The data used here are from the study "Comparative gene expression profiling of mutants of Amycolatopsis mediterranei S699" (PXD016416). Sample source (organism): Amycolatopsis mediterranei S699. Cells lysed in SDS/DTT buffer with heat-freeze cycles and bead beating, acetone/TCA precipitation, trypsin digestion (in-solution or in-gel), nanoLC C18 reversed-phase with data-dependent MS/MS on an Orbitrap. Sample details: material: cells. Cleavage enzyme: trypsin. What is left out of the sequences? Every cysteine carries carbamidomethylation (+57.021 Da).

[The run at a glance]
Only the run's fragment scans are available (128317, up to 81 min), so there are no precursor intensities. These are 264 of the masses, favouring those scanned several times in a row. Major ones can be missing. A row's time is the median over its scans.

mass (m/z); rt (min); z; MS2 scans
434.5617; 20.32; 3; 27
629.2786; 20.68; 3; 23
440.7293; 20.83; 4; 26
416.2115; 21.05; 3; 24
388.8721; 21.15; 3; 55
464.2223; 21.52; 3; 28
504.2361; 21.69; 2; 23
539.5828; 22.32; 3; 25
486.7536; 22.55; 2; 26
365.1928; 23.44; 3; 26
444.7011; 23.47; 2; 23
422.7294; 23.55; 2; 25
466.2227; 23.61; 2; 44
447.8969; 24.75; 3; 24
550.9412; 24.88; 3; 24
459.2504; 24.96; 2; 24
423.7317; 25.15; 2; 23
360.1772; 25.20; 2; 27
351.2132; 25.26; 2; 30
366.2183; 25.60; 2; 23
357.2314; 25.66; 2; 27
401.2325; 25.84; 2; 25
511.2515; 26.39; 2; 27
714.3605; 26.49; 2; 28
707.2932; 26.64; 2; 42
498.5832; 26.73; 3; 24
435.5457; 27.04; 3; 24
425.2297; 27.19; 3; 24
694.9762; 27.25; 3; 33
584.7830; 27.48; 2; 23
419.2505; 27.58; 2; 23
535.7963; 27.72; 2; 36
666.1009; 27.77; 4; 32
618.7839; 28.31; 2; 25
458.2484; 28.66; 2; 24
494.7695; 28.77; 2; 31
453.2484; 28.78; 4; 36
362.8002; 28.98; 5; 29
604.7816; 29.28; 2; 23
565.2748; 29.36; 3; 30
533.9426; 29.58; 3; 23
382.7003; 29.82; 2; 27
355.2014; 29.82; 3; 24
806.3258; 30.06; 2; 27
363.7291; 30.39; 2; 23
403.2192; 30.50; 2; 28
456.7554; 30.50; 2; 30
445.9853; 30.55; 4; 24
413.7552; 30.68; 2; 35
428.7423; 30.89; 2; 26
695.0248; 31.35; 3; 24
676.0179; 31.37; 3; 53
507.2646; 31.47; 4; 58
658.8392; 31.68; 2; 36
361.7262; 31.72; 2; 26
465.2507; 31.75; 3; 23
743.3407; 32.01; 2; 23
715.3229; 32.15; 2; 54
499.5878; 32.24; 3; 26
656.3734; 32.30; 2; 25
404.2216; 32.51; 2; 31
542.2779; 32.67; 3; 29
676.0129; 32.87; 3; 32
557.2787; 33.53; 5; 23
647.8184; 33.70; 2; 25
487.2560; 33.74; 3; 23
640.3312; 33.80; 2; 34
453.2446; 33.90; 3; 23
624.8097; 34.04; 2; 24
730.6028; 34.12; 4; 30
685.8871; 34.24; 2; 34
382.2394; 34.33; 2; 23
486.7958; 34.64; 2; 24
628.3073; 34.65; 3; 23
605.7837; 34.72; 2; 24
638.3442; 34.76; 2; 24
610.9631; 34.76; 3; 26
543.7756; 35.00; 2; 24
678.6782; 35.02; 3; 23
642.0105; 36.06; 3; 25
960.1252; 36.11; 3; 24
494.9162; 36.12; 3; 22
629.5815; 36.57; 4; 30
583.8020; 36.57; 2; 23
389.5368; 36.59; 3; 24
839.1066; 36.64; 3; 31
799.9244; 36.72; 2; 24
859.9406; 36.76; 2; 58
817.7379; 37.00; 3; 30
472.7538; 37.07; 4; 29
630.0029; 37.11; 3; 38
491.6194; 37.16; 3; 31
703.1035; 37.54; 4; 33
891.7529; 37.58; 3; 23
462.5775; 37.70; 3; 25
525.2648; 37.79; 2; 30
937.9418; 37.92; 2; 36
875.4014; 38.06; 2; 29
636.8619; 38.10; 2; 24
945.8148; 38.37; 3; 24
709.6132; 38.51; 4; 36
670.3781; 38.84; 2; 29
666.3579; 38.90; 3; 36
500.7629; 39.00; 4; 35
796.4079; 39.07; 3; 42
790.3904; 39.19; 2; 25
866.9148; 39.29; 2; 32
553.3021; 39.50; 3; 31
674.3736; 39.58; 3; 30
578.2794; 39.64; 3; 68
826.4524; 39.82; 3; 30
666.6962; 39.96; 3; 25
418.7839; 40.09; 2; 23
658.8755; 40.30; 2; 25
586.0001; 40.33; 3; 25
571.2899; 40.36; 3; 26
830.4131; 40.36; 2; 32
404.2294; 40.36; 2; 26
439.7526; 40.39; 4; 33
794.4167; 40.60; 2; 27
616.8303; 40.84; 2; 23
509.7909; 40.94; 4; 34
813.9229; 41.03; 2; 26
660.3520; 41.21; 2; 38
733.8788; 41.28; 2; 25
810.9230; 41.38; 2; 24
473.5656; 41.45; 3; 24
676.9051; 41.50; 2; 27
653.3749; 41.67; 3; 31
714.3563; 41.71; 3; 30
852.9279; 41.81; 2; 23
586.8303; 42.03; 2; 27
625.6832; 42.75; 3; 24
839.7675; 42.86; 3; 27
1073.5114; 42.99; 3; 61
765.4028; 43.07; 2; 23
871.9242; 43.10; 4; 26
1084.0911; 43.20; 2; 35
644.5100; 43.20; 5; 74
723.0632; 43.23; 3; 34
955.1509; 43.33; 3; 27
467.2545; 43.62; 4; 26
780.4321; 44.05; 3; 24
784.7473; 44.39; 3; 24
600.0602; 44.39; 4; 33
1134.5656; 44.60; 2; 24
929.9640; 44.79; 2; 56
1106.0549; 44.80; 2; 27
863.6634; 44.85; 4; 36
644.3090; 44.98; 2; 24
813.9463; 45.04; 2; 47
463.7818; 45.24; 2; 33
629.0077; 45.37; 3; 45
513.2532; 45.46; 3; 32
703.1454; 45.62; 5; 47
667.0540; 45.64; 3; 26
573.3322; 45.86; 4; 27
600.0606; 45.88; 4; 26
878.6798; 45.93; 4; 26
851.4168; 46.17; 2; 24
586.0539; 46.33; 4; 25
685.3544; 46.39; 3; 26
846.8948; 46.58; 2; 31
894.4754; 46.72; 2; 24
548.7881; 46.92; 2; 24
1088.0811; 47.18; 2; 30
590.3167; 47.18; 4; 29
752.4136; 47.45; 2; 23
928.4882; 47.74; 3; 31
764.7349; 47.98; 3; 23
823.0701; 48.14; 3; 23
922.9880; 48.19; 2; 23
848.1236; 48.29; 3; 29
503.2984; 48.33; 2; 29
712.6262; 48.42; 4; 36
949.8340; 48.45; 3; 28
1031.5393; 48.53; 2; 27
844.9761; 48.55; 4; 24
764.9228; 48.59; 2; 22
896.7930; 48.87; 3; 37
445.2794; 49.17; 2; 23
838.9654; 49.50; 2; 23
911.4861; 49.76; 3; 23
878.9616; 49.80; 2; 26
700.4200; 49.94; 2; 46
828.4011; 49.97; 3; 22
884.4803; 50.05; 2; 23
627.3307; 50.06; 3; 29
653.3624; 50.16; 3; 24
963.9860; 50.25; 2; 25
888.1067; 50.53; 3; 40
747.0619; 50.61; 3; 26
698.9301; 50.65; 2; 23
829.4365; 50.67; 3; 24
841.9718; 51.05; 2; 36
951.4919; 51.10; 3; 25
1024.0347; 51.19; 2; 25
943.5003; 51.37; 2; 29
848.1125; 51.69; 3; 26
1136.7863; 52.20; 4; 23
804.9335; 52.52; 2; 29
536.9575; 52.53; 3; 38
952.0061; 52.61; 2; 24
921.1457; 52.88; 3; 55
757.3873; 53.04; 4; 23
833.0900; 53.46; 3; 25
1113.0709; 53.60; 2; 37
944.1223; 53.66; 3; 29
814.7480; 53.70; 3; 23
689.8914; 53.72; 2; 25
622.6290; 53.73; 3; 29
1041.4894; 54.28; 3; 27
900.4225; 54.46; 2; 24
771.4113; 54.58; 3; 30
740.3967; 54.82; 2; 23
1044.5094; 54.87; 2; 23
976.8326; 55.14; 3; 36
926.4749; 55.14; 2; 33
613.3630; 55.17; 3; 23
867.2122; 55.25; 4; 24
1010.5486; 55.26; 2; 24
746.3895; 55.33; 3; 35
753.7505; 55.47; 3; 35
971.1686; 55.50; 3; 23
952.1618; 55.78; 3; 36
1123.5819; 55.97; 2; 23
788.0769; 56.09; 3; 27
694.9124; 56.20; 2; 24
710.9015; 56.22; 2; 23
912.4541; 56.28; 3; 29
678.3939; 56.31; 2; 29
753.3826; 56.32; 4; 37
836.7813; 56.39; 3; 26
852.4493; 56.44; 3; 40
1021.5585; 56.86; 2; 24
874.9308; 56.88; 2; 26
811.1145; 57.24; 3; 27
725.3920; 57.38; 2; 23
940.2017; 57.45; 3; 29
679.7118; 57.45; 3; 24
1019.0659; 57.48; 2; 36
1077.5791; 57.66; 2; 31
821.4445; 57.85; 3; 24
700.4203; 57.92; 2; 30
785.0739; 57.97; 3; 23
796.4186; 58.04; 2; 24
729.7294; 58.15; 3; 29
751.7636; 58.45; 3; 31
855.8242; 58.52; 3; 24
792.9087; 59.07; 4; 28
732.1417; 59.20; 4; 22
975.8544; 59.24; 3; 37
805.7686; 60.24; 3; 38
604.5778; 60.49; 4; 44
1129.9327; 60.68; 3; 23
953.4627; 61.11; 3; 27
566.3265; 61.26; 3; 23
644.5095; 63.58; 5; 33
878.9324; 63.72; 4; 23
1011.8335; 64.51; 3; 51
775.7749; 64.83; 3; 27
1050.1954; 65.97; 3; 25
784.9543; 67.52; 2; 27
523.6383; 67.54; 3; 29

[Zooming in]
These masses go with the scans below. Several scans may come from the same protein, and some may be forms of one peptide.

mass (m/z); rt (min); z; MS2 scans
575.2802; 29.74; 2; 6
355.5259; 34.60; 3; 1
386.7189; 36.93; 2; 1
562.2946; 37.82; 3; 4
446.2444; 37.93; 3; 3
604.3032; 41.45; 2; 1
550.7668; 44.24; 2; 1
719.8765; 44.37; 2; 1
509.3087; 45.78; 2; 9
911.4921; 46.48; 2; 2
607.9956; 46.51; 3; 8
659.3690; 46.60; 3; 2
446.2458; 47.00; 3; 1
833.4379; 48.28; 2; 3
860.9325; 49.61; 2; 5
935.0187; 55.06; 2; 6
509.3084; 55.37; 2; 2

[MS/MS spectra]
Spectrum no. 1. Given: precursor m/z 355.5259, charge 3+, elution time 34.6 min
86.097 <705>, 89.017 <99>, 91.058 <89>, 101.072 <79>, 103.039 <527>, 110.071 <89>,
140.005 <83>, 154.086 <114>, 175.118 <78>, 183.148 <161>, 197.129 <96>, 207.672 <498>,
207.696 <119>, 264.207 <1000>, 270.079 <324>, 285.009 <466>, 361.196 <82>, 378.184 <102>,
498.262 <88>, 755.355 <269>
Best match: VPLDAAHWR (very high)
Source protein: Beta-lactamase/prolyl oligopeptidase (RAM_17630, A0A9R0NWM5)
Explained peaks: 175.12 -> y1; 361.20 -> y2; 498.26 -> y3; 755.36 -> y6; 378.18 -> y6++; 197.13 -> b2; 86.10 -> L/I immonium; 110.07 -> H immonium

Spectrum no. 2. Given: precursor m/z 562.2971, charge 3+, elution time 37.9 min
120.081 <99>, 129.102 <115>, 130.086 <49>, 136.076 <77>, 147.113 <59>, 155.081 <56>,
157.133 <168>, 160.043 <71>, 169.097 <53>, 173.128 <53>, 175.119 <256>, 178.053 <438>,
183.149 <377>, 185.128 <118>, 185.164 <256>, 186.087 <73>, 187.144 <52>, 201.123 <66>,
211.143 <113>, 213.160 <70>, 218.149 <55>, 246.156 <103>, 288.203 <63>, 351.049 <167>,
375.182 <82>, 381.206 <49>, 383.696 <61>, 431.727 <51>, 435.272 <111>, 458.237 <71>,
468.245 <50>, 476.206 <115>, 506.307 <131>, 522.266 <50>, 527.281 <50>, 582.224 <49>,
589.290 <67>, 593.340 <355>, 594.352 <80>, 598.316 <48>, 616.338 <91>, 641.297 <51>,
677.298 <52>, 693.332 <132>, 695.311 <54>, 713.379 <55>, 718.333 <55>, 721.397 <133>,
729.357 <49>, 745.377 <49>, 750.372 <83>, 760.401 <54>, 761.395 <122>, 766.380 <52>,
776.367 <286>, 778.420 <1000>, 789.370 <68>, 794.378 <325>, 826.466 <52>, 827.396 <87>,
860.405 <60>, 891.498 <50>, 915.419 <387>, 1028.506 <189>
Best match: VIGHDGNTIGQSAFLR (very high)
Source protein: Beta-lactamase/prolyl oligopeptidase (RAM_17630, A0A9R0NWM5)
Explained peaks: 175.12 -> y1; 288.20 -> y2; 435.27 -> y3; 506.31 -> y4; 593.34 -> y5; 721.40 -> y6; 778.42 -> y7; 891.50 -> y8; 213.16 -> b2; 522.27 -> b5; 693.33 -> b7; 794.38 -> b8; 761.40 -> y7-NH3; 776.37 -> b8-H2O; 185.16 -> a2; 766.38 -> a8; 186.09 -> GQ internal; 120.08 -> F immonium
Probably mixed in: KAESVTPLAAELGEDR (3+, m/z 562.63): 476.21 -> y4; 589.29 -> y5; 713.38 -> b7; 718.33 -> y6; 789.37 -> y7; 826.47 -> b8; 860.41 -> y8

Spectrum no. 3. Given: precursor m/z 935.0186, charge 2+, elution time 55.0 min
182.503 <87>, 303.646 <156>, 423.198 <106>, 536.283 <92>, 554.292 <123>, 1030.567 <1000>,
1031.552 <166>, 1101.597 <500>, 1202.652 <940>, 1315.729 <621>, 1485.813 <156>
Best match: SAGPAGLITAPAADVLAFAR (high)
Source protein: Beta-lactamase/prolyl oligopeptidase (RAM_17630, A0A9R0NWM5)
Explained peaks: 1030.57 -> y10; 1101.60 -> y11; 1202.65 -> y12; 1315.73 -> y13; 1485.81 -> y15; 554.29 -> b7; 423.20 -> b6-H2O; 536.28 -> b7-H2O

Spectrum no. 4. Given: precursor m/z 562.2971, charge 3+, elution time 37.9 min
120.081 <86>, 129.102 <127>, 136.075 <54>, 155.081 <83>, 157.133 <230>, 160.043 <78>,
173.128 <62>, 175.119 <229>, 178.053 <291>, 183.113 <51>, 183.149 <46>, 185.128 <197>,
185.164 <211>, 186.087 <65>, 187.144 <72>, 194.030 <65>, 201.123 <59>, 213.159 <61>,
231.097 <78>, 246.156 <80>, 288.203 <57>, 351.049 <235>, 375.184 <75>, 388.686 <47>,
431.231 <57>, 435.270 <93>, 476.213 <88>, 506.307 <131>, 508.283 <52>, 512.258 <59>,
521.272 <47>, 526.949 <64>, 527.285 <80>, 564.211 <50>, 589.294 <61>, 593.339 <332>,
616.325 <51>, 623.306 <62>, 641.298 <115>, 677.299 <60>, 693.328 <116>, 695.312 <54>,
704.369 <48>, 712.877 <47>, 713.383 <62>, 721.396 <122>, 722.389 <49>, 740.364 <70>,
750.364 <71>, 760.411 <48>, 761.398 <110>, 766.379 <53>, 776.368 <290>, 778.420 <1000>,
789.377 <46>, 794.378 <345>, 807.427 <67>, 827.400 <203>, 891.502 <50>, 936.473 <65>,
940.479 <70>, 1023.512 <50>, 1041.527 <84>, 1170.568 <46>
The same precursor as scan 2 and at about the same time. The peaks in common include that scan's y1, y2, y3, y4, y5, y6, y7 and y8.
Best match: VIGHDGNTIGQSAFLR (very high)
Source protein: Beta-lactamase/prolyl oligopeptidase (RAM_17630, A0A9R0NWM5)
Explained peaks: 175.12 -> y1; 288.20 -> y2; 435.27 -> y3; 506.31 -> y4; 593.34 -> y5; 721.40 -> y6; 778.42 -> y7; 891.50 -> y8; 213.16 -> b2; 693.33 -> b7; 794.38 -> b8; 704.37 -> y6-NH3; 760.41 -> y7-H2O; 761.40 -> y7-NH3; 776.37 -> b8-H2O; 388.69 -> b8-H2O++; 185.16 -> a2; 766.38 -> a8; 186.09 -> GQ internal; 120.08 -> F immonium
Probably mixed in: ALVTEETLSVEEHAR (3+, m/z 561.96): 185.13 -> b2; 246.16 -> y2; 512.26 -> y4; 641.30 -> y5; 740.36 -> y6; 827.40 -> y7; 940.48 -> y8; 1041.53 -> y9; 1170.57 -> y10

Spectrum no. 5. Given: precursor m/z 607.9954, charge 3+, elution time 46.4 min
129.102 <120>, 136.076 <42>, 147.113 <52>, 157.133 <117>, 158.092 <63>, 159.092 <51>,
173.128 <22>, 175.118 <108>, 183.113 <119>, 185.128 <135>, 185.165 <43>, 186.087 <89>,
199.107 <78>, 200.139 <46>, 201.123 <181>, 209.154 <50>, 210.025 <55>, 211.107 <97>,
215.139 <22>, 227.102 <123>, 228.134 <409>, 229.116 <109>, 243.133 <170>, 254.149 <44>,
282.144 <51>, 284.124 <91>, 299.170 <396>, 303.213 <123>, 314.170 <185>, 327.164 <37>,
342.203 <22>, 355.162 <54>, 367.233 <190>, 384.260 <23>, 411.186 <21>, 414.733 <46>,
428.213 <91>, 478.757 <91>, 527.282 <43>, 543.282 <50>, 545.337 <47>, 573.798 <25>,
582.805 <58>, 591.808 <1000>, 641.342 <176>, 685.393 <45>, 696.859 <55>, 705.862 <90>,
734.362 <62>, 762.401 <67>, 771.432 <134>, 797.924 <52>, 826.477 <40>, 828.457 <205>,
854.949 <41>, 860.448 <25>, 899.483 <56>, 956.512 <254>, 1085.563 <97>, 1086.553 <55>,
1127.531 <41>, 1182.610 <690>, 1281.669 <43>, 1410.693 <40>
Best match: INAIEVPEGAGPELEKR (very high)
Source protein: Antibiotic biosynthesis monooxygenase (RAM_44680, A0A9R0P6R0)
Explained peaks: 175.12 -> y1; 303.21 -> y2; 545.34 -> y4; 771.43 -> y6; 828.46 -> y7; 414.73 -> y7++; 899.48 -> y8; 956.51 -> y9; 478.76 -> y9++; 1085.56 -> y10; 543.28 -> y10++; 1182.61 -> y11; 591.81 -> y11++; 1281.67 -> y12; 641.34 -> y12++; 705.86 -> y13++; 762.40 -> y14++; 797.92 -> y15++; 854.95 -> y16++; 228.13 -> b2; 299.17 -> b3; 158.09 -> y1-NH3; 582.81 -> y11-H2O++; 696.86 -> y13-H2O++; 211.11 -> b2-NH3; 282.14 -> b3-NH3; 200.14 -> a2; 157.13 -> AI-CO internal; 185.13 -> AI internal; 186.09 -> NA internal; 199.11 -> PE-CO internal; 201.12 -> EV-CO internal; 215.14 -> IE-CO internal; 227.10 -> PE internal; 229.12 -> EV internal; 243.13 -> IE internal; 284.12 -> PEG internal; 314.17 -> AIE internal; 342.20 -> IEV internal; 355.16 -> PEGA internal; 428.21 -> NAIE internal

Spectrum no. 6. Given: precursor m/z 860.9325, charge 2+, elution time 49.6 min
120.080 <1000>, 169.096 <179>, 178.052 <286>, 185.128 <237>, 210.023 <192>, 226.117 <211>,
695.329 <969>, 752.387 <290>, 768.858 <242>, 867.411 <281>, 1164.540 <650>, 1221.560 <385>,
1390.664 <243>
Best match: LAFPAGPEADTDLTFR (high)
Source protein: Beta-lactamase/prolyl oligopeptidase (RAM_17630, A0A9R0NWM5)
Explained peaks: 752.39 -> y6; 867.41 -> y7; 1164.54 -> y10; 1221.56 -> y11; 695.33 -> y13++; 768.86 -> y14++; 185.13 -> b2; 169.10 -> PA internal; 226.12 -> PAG internal; 120.08 -> F immonium

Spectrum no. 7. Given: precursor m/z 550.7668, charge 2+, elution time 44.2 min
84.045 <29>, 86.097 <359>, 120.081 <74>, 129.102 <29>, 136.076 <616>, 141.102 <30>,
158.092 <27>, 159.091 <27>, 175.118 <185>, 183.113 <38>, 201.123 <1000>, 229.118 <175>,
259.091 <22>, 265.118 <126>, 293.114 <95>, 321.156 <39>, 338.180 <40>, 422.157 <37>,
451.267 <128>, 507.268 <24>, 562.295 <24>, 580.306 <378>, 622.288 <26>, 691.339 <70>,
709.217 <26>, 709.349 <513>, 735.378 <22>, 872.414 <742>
Best match: DLYEELYR (very high)
Source protein: Beta-lactamase/prolyl oligopeptidase (RAM_17630, A0A9R0NWM5)
Explained peaks: 175.12 -> y1; 338.18 -> y2; 451.27 -> y3; 580.31 -> y4; 709.35 -> y5; 872.41 -> y6; 229.12 -> b2; 158.09 -> y1-NH3; 321.16 -> y2-NH3; 562.30 -> y4-H2O; 691.34 -> y5-H2O; 201.12 -> a2; 259.09 -> EE internal; 265.12 -> YE-CO internal; 293.11 -> YE internal; 422.16 -> YEE internal; 84.05 -> E-H2O immonium; 86.10 -> L/I immonium; 136.08 -> Y immonium

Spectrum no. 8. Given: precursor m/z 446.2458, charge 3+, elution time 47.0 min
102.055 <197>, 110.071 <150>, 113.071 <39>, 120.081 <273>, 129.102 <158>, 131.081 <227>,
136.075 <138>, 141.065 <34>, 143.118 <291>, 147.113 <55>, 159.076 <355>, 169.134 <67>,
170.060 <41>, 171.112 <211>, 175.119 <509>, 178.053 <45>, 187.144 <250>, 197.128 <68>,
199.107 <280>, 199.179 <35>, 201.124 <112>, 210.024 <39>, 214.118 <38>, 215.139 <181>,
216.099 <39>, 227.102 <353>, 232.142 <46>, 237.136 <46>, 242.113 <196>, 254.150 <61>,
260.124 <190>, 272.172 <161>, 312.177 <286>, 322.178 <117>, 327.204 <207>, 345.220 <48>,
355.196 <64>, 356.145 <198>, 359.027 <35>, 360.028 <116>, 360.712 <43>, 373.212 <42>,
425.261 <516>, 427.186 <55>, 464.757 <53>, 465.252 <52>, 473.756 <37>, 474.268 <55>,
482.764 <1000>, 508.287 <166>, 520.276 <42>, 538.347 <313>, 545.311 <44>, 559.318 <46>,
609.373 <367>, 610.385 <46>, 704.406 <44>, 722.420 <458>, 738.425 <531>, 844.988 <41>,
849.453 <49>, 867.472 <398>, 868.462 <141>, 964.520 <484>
Best match: TGTLPEEALLHR (very high)
Source protein: Beta-lactamase/prolyl oligopeptidase (RAM_17630, A0A9R0NWM5)
Explained peaks: 175.12 -> y1; 312.18 -> y2; 425.26 -> y3; 538.35 -> y4; 738.43 -> y6; 867.47 -> y7; 964.52 -> y8; 482.76 -> y8++; 159.08 -> b2; 260.12 -> b3; 373.21 -> b4; 360.71 -> y6-H2O++; 849.45 -> y7-H2O; 473.76 -> y8-H2O++; 141.07 -> b2-H2O; 242.11 -> b3-H2O; 355.20 -> b4-H2O; 131.08 -> a2; 187.14 -> TL-CO internal; 197.13 -> TL-H2O internal; 199.11 -> PE-CO internal; 215.14 -> TL internal; 227.10 -> PE internal; 356.15 -> PEE internal; 102.06 -> E immonium; 110.07 -> H immonium

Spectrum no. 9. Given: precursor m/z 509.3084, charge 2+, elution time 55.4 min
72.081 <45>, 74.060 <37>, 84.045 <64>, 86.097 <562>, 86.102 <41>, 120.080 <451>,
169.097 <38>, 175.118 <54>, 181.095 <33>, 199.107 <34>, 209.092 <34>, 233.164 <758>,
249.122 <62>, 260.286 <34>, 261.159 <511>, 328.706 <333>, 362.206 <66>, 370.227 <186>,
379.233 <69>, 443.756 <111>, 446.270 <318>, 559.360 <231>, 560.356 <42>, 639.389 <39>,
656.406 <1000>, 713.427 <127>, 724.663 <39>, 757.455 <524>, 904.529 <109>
Best match: LFTPLGLTR (very high)
Source protein: Beta-lactamase/prolyl oligopeptidase (RAM_17630, A0A9R0NWM5)
Explained peaks: 175.12 -> y1; 446.27 -> y4; 559.36 -> y5; 656.41 -> y6; 328.71 -> y6++; 757.46 -> y7; 379.23 -> y7++; 904.53 -> y8; 261.16 -> b2; 362.21 -> b3; 639.39 -> y6-NH3; 370.23 -> y7-H2O++; 443.76 -> y8-H2O++; 233.16 -> a2; 181.10 -> TP-H2O internal; 199.11 -> TP internal; 249.12 -> FT internal; 74.06 -> T immonium; 86.10 -> L/I immonium; 120.08 -> F immonium

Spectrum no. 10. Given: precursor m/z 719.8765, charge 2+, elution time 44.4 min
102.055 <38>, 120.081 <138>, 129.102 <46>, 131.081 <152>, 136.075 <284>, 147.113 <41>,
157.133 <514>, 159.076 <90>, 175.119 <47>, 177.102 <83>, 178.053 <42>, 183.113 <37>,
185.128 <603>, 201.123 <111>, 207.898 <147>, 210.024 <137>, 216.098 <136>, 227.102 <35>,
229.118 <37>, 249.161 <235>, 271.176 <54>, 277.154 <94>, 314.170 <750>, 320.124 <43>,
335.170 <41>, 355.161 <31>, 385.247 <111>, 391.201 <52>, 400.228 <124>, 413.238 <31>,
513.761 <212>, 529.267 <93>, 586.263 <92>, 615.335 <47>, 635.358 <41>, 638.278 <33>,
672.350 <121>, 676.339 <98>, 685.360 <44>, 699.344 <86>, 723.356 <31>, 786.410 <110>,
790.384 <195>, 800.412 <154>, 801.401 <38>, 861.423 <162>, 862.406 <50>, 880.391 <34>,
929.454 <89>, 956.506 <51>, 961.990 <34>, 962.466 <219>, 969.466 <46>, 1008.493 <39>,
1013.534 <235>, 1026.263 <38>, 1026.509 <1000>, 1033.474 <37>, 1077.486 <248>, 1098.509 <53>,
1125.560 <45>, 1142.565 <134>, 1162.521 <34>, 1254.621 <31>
Best match: AIEVPEGAGPELEK (very high)
Source protein: Antibiotic biosynthesis monooxygenase (RAM_44680, A0A9R0P6R0)
Explained peaks: 147.11 -> y1; 615.34 -> y5; 672.35 -> y6; 800.41 -> y8; 929.45 -> y9; 1026.51 -> y10; 513.76 -> y10++; 1254.62 -> y12; 185.13 -> b2; 314.17 -> b3; 413.24 -> b4; 129.10 -> y1-H2O; 1008.49 -> y10-H2O; 157.13 -> a2; 201.12 -> EV-CO internal; 227.10 -> PE internal; 229.12 -> EV internal; 355.16 -> PEGA internal; 102.06 -> E immonium

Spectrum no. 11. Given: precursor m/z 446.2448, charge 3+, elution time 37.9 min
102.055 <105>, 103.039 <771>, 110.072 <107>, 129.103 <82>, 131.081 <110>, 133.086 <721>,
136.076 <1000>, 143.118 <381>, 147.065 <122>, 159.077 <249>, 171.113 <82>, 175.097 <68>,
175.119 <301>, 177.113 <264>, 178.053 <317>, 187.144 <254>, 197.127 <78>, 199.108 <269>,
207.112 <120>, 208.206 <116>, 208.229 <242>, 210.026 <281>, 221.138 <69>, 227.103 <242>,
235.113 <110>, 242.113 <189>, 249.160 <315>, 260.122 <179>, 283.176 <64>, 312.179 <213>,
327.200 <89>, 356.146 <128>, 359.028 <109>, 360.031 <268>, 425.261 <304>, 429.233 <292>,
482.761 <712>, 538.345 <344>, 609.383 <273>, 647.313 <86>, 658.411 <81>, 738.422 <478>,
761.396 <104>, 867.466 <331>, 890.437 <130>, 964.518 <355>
The same precursor as scan 8, but 9 min earlier. Shared peaks include that scan's y1, y2, y3, y4, y6, y7, y8 and y8++.
Best match: TGTLPEEALLHR (very high)
Source protein: Beta-lactamase/prolyl oligopeptidase (RAM_17630, A0A9R0NWM5)
Explained peaks: 175.12 -> y1; 312.18 -> y2; 425.26 -> y3; 538.35 -> y4; 609.38 -> y5; 738.42 -> y6; 867.47 -> y7; 964.52 -> y8; 482.76 -> y8++; 159.08 -> b2; 260.12 -> b3; 242.11 -> b3-H2O; 131.08 -> a2; 356.15 -> PEE internal; 102.06 -> E immonium; 110.07 -> H immonium

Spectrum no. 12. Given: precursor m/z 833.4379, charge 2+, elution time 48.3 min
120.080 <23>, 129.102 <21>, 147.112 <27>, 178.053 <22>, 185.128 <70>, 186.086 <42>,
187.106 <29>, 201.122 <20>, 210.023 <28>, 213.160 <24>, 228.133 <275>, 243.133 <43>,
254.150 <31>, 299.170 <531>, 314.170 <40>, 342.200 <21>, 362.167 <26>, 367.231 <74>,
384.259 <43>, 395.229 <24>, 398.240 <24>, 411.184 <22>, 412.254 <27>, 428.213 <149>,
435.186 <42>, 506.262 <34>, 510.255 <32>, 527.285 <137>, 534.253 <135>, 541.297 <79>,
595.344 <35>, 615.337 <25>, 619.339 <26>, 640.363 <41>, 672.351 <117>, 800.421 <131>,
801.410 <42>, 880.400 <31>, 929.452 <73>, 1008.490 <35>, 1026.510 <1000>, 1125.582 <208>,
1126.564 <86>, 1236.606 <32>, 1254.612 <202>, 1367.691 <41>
Compared with scan 5, the neutral mass is about 156.10 Da lighter. The peaks in common include scan 5's b2 and b3. Moved by the same mass: scan 5's y2 to 147.11 (y1 here), y6 to 615.34 (y5 here), y7 to 672.35 (y6 here), y9 to 800.42 (y8 here), y10 to 929.45 (y9 here).
Best match: INAIEVPEGAGPELEK (very high)
Source protein: Antibiotic biosynthesis monooxygenase (RAM_44680, A0A9R0P6R0)
Explained peaks: 147.11 -> y1; 615.34 -> y5; 672.35 -> y6; 800.42 -> y8; 929.45 -> y9; 1026.51 -> y10; 1125.58 -> y11; 1254.61 -> y12; 1367.69 -> y13; 228.13 -> b2; 299.17 -> b3; 412.25 -> b4; 541.30 -> b5; 640.36 -> b6; 129.10 -> y1-H2O; 1008.49 -> y10-H2O; 1236.61 -> y12-H2O; 395.23 -> b4-NH3; 384.26 -> a4; 185.13 -> AI internal; 186.09 -> NA internal; 243.13 -> IE internal; 314.17 -> AIE internal; 342.20 -> IEV internal; 428.21 -> NAIE internal

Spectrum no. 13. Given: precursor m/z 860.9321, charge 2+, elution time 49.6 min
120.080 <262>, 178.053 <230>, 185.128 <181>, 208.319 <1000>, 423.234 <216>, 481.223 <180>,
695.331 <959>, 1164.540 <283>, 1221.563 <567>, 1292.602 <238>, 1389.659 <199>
The same precursor as scan 6 and at about the same time. Recurring here: scan 6's b2, y10, y11 and y13++.
Best match: LAFPAGPEADTDLTFR (high)
Source protein: Beta-lactamase/prolyl oligopeptidase (RAM_17630, A0A9R0NWM5)
Explained peaks: 423.23 -> y3; 1164.54 -> y10; 1221.56 -> y11; 1292.60 -> y12; 1389.66 -> y13; 695.33 -> y13++; 185.13 -> b2; 120.08 -> F immonium

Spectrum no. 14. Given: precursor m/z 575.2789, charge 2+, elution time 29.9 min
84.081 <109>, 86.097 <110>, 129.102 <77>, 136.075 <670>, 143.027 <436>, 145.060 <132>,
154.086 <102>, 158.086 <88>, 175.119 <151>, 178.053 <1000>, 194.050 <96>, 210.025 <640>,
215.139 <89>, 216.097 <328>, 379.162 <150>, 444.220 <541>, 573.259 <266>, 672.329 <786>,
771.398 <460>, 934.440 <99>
Best match: SGAYVVEPGDR (very high)
Source protein: Beta-lactamase/prolyl oligopeptidase (RAM_17630, A0A9R0NWM5)
Explained peaks: 175.12 -> y1; 444.22 -> y4; 573.26 -> y5; 672.33 -> y6; 771.40 -> y7; 145.06 -> b2; 216.10 -> b3; 379.16 -> b4; 136.08 -> Y immonium

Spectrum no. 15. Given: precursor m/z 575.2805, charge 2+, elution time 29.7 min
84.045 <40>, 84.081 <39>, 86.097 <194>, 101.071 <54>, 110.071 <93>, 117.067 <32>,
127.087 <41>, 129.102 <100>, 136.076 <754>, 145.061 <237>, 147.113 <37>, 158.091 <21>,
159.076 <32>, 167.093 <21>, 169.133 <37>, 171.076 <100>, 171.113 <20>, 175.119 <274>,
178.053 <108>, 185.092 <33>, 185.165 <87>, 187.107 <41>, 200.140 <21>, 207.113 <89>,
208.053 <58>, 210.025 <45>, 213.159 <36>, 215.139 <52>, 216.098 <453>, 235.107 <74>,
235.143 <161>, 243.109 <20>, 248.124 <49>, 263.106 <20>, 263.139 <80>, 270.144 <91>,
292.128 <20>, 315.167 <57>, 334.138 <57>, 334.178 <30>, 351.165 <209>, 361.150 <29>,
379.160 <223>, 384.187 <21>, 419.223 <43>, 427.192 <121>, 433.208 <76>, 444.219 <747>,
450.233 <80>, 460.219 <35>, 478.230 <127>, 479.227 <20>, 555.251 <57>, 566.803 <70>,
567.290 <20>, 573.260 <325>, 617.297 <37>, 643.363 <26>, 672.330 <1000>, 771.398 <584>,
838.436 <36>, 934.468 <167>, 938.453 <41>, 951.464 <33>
The same precursor as scan 14 and at about the same time. The peaks in common include scan 14's b2, b3, b4, y1, y4, y5, y6 and y7.
Best match: SGAYVVEPGDR (very high)
Source protein: Beta-lactamase/prolyl oligopeptidase (RAM_17630, A0A9R0NWM5)
Explained peaks: 175.12 -> y1; 444.22 -> y4; 573.26 -> y5; 672.33 -> y6; 771.40 -> y7; 934.47 -> y8; 145.06 -> b2; 216.10 -> b3; 379.16 -> b4; 478.23 -> b5; 158.09 -> y1-NH3; 427.19 -> y4-NH3; 555.25 -> y5-H2O; 361.15 -> b4-H2O; 460.22 -> b5-H2O; 117.07 -> a2; 351.17 -> a4; 450.23 -> a5; 207.11 -> AY-CO internal; 235.11 -> AY internal; 235.14 -> YV-CO internal; 263.14 -> YV internal; 292.13 -> GAY internal; 334.18 -> AYV internal; 84.05 -> E-H2O immonium; 136.08 -> Y immonium

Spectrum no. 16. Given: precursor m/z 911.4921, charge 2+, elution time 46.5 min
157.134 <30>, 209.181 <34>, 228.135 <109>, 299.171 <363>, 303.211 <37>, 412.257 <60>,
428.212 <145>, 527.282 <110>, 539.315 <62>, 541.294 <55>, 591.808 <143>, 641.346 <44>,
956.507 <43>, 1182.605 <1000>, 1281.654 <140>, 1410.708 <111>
Same neutral mass as scan 5, in a different charge state and at about the same time. The peaks in common include scan 5's b2, b3, y2, y9, y11, y11++, y12 and y12++.
Best match: INAIEVPEGAGPELEKR (high)
Source protein: Antibiotic biosynthesis monooxygenase (RAM_44680, A0A9R0P6R0)
Explained peaks: 303.21 -> y2; 956.51 -> y9; 1182.61 -> y11; 591.81 -> y11++; 1281.65 -> y12; 641.35 -> y12++; 1410.71 -> y13; 228.14 -> b2; 299.17 -> b3; 412.26 -> b4; 541.29 -> b5; 428.21 -> NAIE internal

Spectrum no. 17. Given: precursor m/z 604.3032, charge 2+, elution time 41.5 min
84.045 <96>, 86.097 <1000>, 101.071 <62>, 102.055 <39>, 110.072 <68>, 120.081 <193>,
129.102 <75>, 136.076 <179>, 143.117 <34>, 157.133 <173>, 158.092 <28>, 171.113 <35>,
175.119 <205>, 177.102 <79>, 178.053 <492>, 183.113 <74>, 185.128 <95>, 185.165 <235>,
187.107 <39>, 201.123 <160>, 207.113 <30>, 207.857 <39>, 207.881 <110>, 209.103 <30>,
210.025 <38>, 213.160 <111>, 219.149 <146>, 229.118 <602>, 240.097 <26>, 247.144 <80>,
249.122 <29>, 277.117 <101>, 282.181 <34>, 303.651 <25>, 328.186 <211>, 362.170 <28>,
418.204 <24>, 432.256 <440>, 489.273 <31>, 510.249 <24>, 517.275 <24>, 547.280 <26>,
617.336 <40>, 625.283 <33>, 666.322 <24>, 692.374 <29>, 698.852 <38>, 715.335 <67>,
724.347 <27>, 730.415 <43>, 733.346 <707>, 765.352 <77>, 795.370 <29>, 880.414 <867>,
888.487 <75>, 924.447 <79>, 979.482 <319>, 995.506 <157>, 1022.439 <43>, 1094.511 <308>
Best match: IDVFEGDSGLR (very high)
Source protein: Beta-lactamase/prolyl oligopeptidase (RAM_17630, A0A9R0NWM5)
Explained peaks: 175.12 -> y1; 432.26 -> y4; 547.28 -> y5; 733.35 -> y7; 880.41 -> y8; 979.48 -> y9; 1094.51 -> y10; 229.12 -> b2; 328.19 -> b3; 158.09 -> y1-NH3; 715.34 -> y7-H2O; 201.12 -> a2; 143.12 -> GL-CO internal; 171.11 -> GL internal; 219.15 -> VF-CO internal; 247.14 -> VF internal; 249.12 -> FE-CO internal; 277.12 -> FE internal; 362.17 -> DVF internal; 84.05 -> E-H2O immonium; 86.10 -> L/I immonium; 102.06 -> E immonium; 120.08 -> F immonium

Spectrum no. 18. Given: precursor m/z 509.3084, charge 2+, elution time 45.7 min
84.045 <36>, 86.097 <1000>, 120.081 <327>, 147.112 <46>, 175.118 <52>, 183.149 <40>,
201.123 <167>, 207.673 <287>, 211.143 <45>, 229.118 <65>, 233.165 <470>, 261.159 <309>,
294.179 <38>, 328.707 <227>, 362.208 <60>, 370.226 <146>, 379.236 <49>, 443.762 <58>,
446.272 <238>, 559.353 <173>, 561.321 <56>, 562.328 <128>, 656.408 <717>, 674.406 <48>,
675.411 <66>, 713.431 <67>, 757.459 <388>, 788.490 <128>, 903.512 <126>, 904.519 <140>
The same precursor as scan 9, but 10 min earlier. Recurring here: scan 9's y1, y4, y5, y6, y6++, y7, y7++ and y8.
Best match: LFTPLGLTR (very high)
Source protein: Beta-lactamase/prolyl oligopeptidase (RAM_17630, A0A9R0NWM5)
Explained peaks: 175.12 -> y1; 446.27 -> y4; 559.35 -> y5; 656.41 -> y6; 328.71 -> y6++; 757.46 -> y7; 379.24 -> y7++; 904.52 -> y8; 261.16 -> b2; 362.21 -> b3; 370.23 -> y7-H2O++; 443.76 -> y8-H2O++; 233.17 -> a2; 183.15 -> PL-CO internal; 211.14 -> PL internal; 86.10 -> L/I immonium; 120.08 -> F immonium

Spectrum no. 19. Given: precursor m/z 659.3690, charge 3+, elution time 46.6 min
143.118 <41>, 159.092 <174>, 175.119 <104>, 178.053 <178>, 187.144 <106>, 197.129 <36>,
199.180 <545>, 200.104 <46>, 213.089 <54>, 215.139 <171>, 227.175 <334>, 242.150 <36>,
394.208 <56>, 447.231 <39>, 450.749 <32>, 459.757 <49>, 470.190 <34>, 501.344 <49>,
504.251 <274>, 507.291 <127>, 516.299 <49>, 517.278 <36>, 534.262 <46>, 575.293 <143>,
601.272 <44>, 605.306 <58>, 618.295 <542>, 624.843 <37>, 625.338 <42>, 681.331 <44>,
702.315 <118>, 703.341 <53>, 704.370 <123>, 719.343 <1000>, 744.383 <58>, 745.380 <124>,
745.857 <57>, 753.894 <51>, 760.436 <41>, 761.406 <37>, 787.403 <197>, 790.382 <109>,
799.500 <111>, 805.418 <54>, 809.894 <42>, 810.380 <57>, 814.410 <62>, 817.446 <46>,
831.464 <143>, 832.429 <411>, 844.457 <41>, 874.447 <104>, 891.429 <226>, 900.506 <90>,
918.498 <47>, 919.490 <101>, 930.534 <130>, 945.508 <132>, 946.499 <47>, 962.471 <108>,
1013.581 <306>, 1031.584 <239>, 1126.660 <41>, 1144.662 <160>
Best match: LLPEHGLAVTLLTNGGNTR (very high)
Source protein: Beta-lactamase/prolyl oligopeptidase (RAM_17630, A0A9R0NWM5)
Explained peaks: 175.12 -> y1; 447.23 -> y4; 504.25 -> y5; 618.30 -> y6; 719.34 -> y7; 832.43 -> y8; 945.51 -> y9; 227.18 -> b2; 760.44 -> b7; 831.46 -> b8; 930.53 -> b9; 1031.58 -> b10; 516.30 -> b10++; 1144.66 -> b11; 601.27 -> y6-NH3; 702.32 -> y7-NH3; 814.41 -> y8-H2O; 753.89 -> y15-NH3++; 1013.58 -> b10-H2O; 507.29 -> b10-H2O++; 1126.66 -> b11-H2O; 199.18 -> a2; 187.14 -> TL-CO internal; 197.13 -> TL-H2O internal; 215.14 -> TL internal; 242.15 -> GLA internal; 605.31 -> PEHGLA internal

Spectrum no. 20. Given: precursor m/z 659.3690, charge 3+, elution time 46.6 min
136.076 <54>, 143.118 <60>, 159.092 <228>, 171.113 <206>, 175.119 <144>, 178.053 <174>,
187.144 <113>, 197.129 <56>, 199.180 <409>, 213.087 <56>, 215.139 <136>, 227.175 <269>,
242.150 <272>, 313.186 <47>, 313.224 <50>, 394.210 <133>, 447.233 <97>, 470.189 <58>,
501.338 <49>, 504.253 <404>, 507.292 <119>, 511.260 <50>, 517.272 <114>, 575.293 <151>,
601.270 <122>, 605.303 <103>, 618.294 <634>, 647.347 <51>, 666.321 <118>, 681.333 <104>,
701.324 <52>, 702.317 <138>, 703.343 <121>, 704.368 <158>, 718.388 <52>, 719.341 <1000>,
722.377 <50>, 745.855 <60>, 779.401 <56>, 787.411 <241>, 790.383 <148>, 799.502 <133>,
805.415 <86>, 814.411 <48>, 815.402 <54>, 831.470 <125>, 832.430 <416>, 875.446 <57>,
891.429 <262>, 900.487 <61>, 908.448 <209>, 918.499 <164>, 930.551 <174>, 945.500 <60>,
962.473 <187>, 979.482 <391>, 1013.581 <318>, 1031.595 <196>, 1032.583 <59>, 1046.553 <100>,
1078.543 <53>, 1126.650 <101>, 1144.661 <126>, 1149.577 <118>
Same precursor as scan 19 and at about the same time. Recurring here: that scan's b11, y1, y4, y5, y6, y7, y8 and y9.
Best match: LLPEHGLAVTLLTNGGNTR (very high)
Source protein: Beta-lactamase/prolyl oligopeptidase (RAM_17630, A0A9R0NWM5)
Explained peaks: 175.12 -> y1; 447.23 -> y4; 504.25 -> y5; 618.29 -> y6; 719.34 -> y7; 832.43 -> y8; 945.50 -> y9; 1046.55 -> y10; 227.18 -> b2; 647.35 -> b6; 831.47 -> b8; 930.55 -> b9; 1031.60 -> b10; 1144.66 -> b11; 601.27 -> y6-NH3; 701.32 -> y7-H2O; 702.32 -> y7-NH3; 814.41 -> y8-H2O; 815.40 -> y8-NH3; 1013.58 -> b10-H2O; 507.29 -> b10-H2O++; 1126.65 -> b11-H2O; 199.18 -> a2; 143.12 -> GL-CO internal; 171.11 -> GL internal; 187.14 -> TL-CO internal; 197.13 -> TL-H2O internal; 215.14 -> TL internal; 242.15 -> GLA internal; 605.30 -> PEHGLA internal

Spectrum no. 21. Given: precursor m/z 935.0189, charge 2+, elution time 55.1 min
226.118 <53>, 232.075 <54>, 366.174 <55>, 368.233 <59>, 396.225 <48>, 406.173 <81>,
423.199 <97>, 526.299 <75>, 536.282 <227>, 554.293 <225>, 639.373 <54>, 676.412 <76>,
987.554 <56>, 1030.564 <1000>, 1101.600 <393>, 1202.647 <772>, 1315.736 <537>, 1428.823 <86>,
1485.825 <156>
Same precursor as scan 3 and at about the same time. Shared peaks include that scan's b7, y10, y11, y12, y13 and y15.
Best match: SAGPAGLITAPAADVLAFAR (high)
Source protein: Beta-lactamase/prolyl oligopeptidase (RAM_17630, A0A9R0NWM5)
Explained peaks: 676.41 -> y6; 1030.56 -> y10; 1101.60 -> y11; 1202.65 -> y12; 1315.74 -> y13; 1428.82 -> y14; 1485.83 -> y15; 554.29 -> b7; 366.17 -> b5-H2O; 423.20 -> b6-H2O; 536.28 -> b7-H2O; 526.30 -> a7; 226.12 -> AGP internal

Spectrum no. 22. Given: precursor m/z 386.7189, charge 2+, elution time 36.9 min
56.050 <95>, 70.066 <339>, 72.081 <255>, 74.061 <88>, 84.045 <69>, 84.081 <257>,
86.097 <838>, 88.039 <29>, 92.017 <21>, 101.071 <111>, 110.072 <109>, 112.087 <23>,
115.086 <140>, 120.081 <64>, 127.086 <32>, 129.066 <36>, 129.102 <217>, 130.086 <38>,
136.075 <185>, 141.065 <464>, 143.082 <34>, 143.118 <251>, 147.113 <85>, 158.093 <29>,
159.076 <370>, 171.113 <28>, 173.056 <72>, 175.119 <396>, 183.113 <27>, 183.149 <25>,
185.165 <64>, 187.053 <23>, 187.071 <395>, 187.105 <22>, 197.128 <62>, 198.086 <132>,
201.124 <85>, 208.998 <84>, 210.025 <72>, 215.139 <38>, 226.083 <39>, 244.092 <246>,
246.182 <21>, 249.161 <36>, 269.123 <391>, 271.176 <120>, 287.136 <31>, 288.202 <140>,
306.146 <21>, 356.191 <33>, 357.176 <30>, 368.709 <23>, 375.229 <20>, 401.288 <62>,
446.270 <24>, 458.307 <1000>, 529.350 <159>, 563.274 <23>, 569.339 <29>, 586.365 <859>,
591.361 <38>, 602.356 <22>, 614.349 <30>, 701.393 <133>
Best match: ADGAGLLR (very high)
Source protein: Beta-lactamase/prolyl oligopeptidase (RAM_17630, A0A9R0NWM5)
Explained peaks: 175.12 -> y1; 288.20 -> y2; 401.29 -> y3; 458.31 -> y4; 529.35 -> y5; 586.37 -> y6; 701.39 -> y7; 187.07 -> b2; 244.09 -> b3; 158.09 -> y1-NH3; 271.18 -> y2-NH3; 569.34 -> y6-NH3; 226.08 -> b3-H2O; 159.08 -> a2; 101.07 -> GA-CO internal; 129.07 -> GA internal; 143.12 -> GL-CO internal; 171.11 -> GL internal; 173.06 -> DG internal; 86.10 -> L/I immonium; 88.04 -> D immonium; 112.09 -> R-NH3 immonium

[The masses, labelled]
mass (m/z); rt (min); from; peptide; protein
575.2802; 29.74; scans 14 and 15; SGAYVVEPGDR; Beta-lactamase/prolyl oligopeptidase (A0A9R0NWM5)
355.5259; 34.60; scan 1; VPLDAAHWR; Beta-lactamase/prolyl oligopeptidase (A0A9R0NWM5)
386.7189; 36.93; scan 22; ADGAGLLR; Beta-lactamase/prolyl oligopeptidase (A0A9R0NWM5)
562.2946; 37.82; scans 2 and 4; VIGHDGNTIGQSAFLR; Beta-lactamase/prolyl oligopeptidase (A0A9R0NWM5)
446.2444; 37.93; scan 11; TGTLPEEALLHR; Beta-lactamase/prolyl oligopeptidase (A0A9R0NWM5)
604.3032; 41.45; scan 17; IDVFEGDSGLR; Beta-lactamase/prolyl oligopeptidase (A0A9R0NWM5)
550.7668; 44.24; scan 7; DLYEELYR; Beta-lactamase/prolyl oligopeptidase (A0A9R0NWM5)
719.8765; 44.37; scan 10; AIEVPEGAGPELEK; Antibiotic biosynthesis monooxygenase (A0A9R0P6R0)
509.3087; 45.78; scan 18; LFTPLGLTR; Beta-lactamase/prolyl oligopeptidase (A0A9R0NWM5)
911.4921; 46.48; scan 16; INAIEVPEGAGPELEKR; Antibiotic biosynthesis monooxygenase (A0A9R0P6R0)
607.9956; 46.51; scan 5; INAIEVPEGAGPELEKR; Antibiotic biosynthesis monooxygenase (A0A9R0P6R0)
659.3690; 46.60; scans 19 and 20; LLPEHGLAVTLLTNGGNTR; Beta-lactamase/prolyl oligopeptidase (A0A9R0NWM5)
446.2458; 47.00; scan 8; TGTLPEEALLHR; Beta-lactamase/prolyl oligopeptidase (A0A9R0NWM5)
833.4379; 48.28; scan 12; INAIEVPEGAGPELEK; Antibiotic biosynthesis monooxygenase (A0A9R0P6R0)
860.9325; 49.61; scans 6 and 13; LAFPAGPEADTDLTFR; Beta-lactamase/prolyl oligopeptidase (A0A9R0NWM5)
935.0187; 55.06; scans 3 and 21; SAGPAGLITAPAADVLAFAR; Beta-lactamase/prolyl oligopeptidase (A0A9R0NWM5)
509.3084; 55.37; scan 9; LFTPLGLTR; Beta-lactamase/prolyl oligopeptidase (A0A9R0NWM5)

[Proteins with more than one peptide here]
- Scans 1, 2, 3, 4, 6, 7, 8, 9, 11, 13, 14, 15, 17, 18, 19, 20, 21 and 22: 11 peptides of Beta-lactamase/prolyl oligopeptidase (RAM_17630, A0A9R0NWM5). These scans cover residues 157-164, 202-228, 656-664, 835-855, 879-898, 947-989 and 1029-1039 of its 1107 residues.
- Scans 5, 10, 12 and 16: 3 peptides of Antibiotic biosynthesis monooxygenase (RAM_44680, A0A9R0P6R0). These scans cover residues 3-19 of its 100 residues.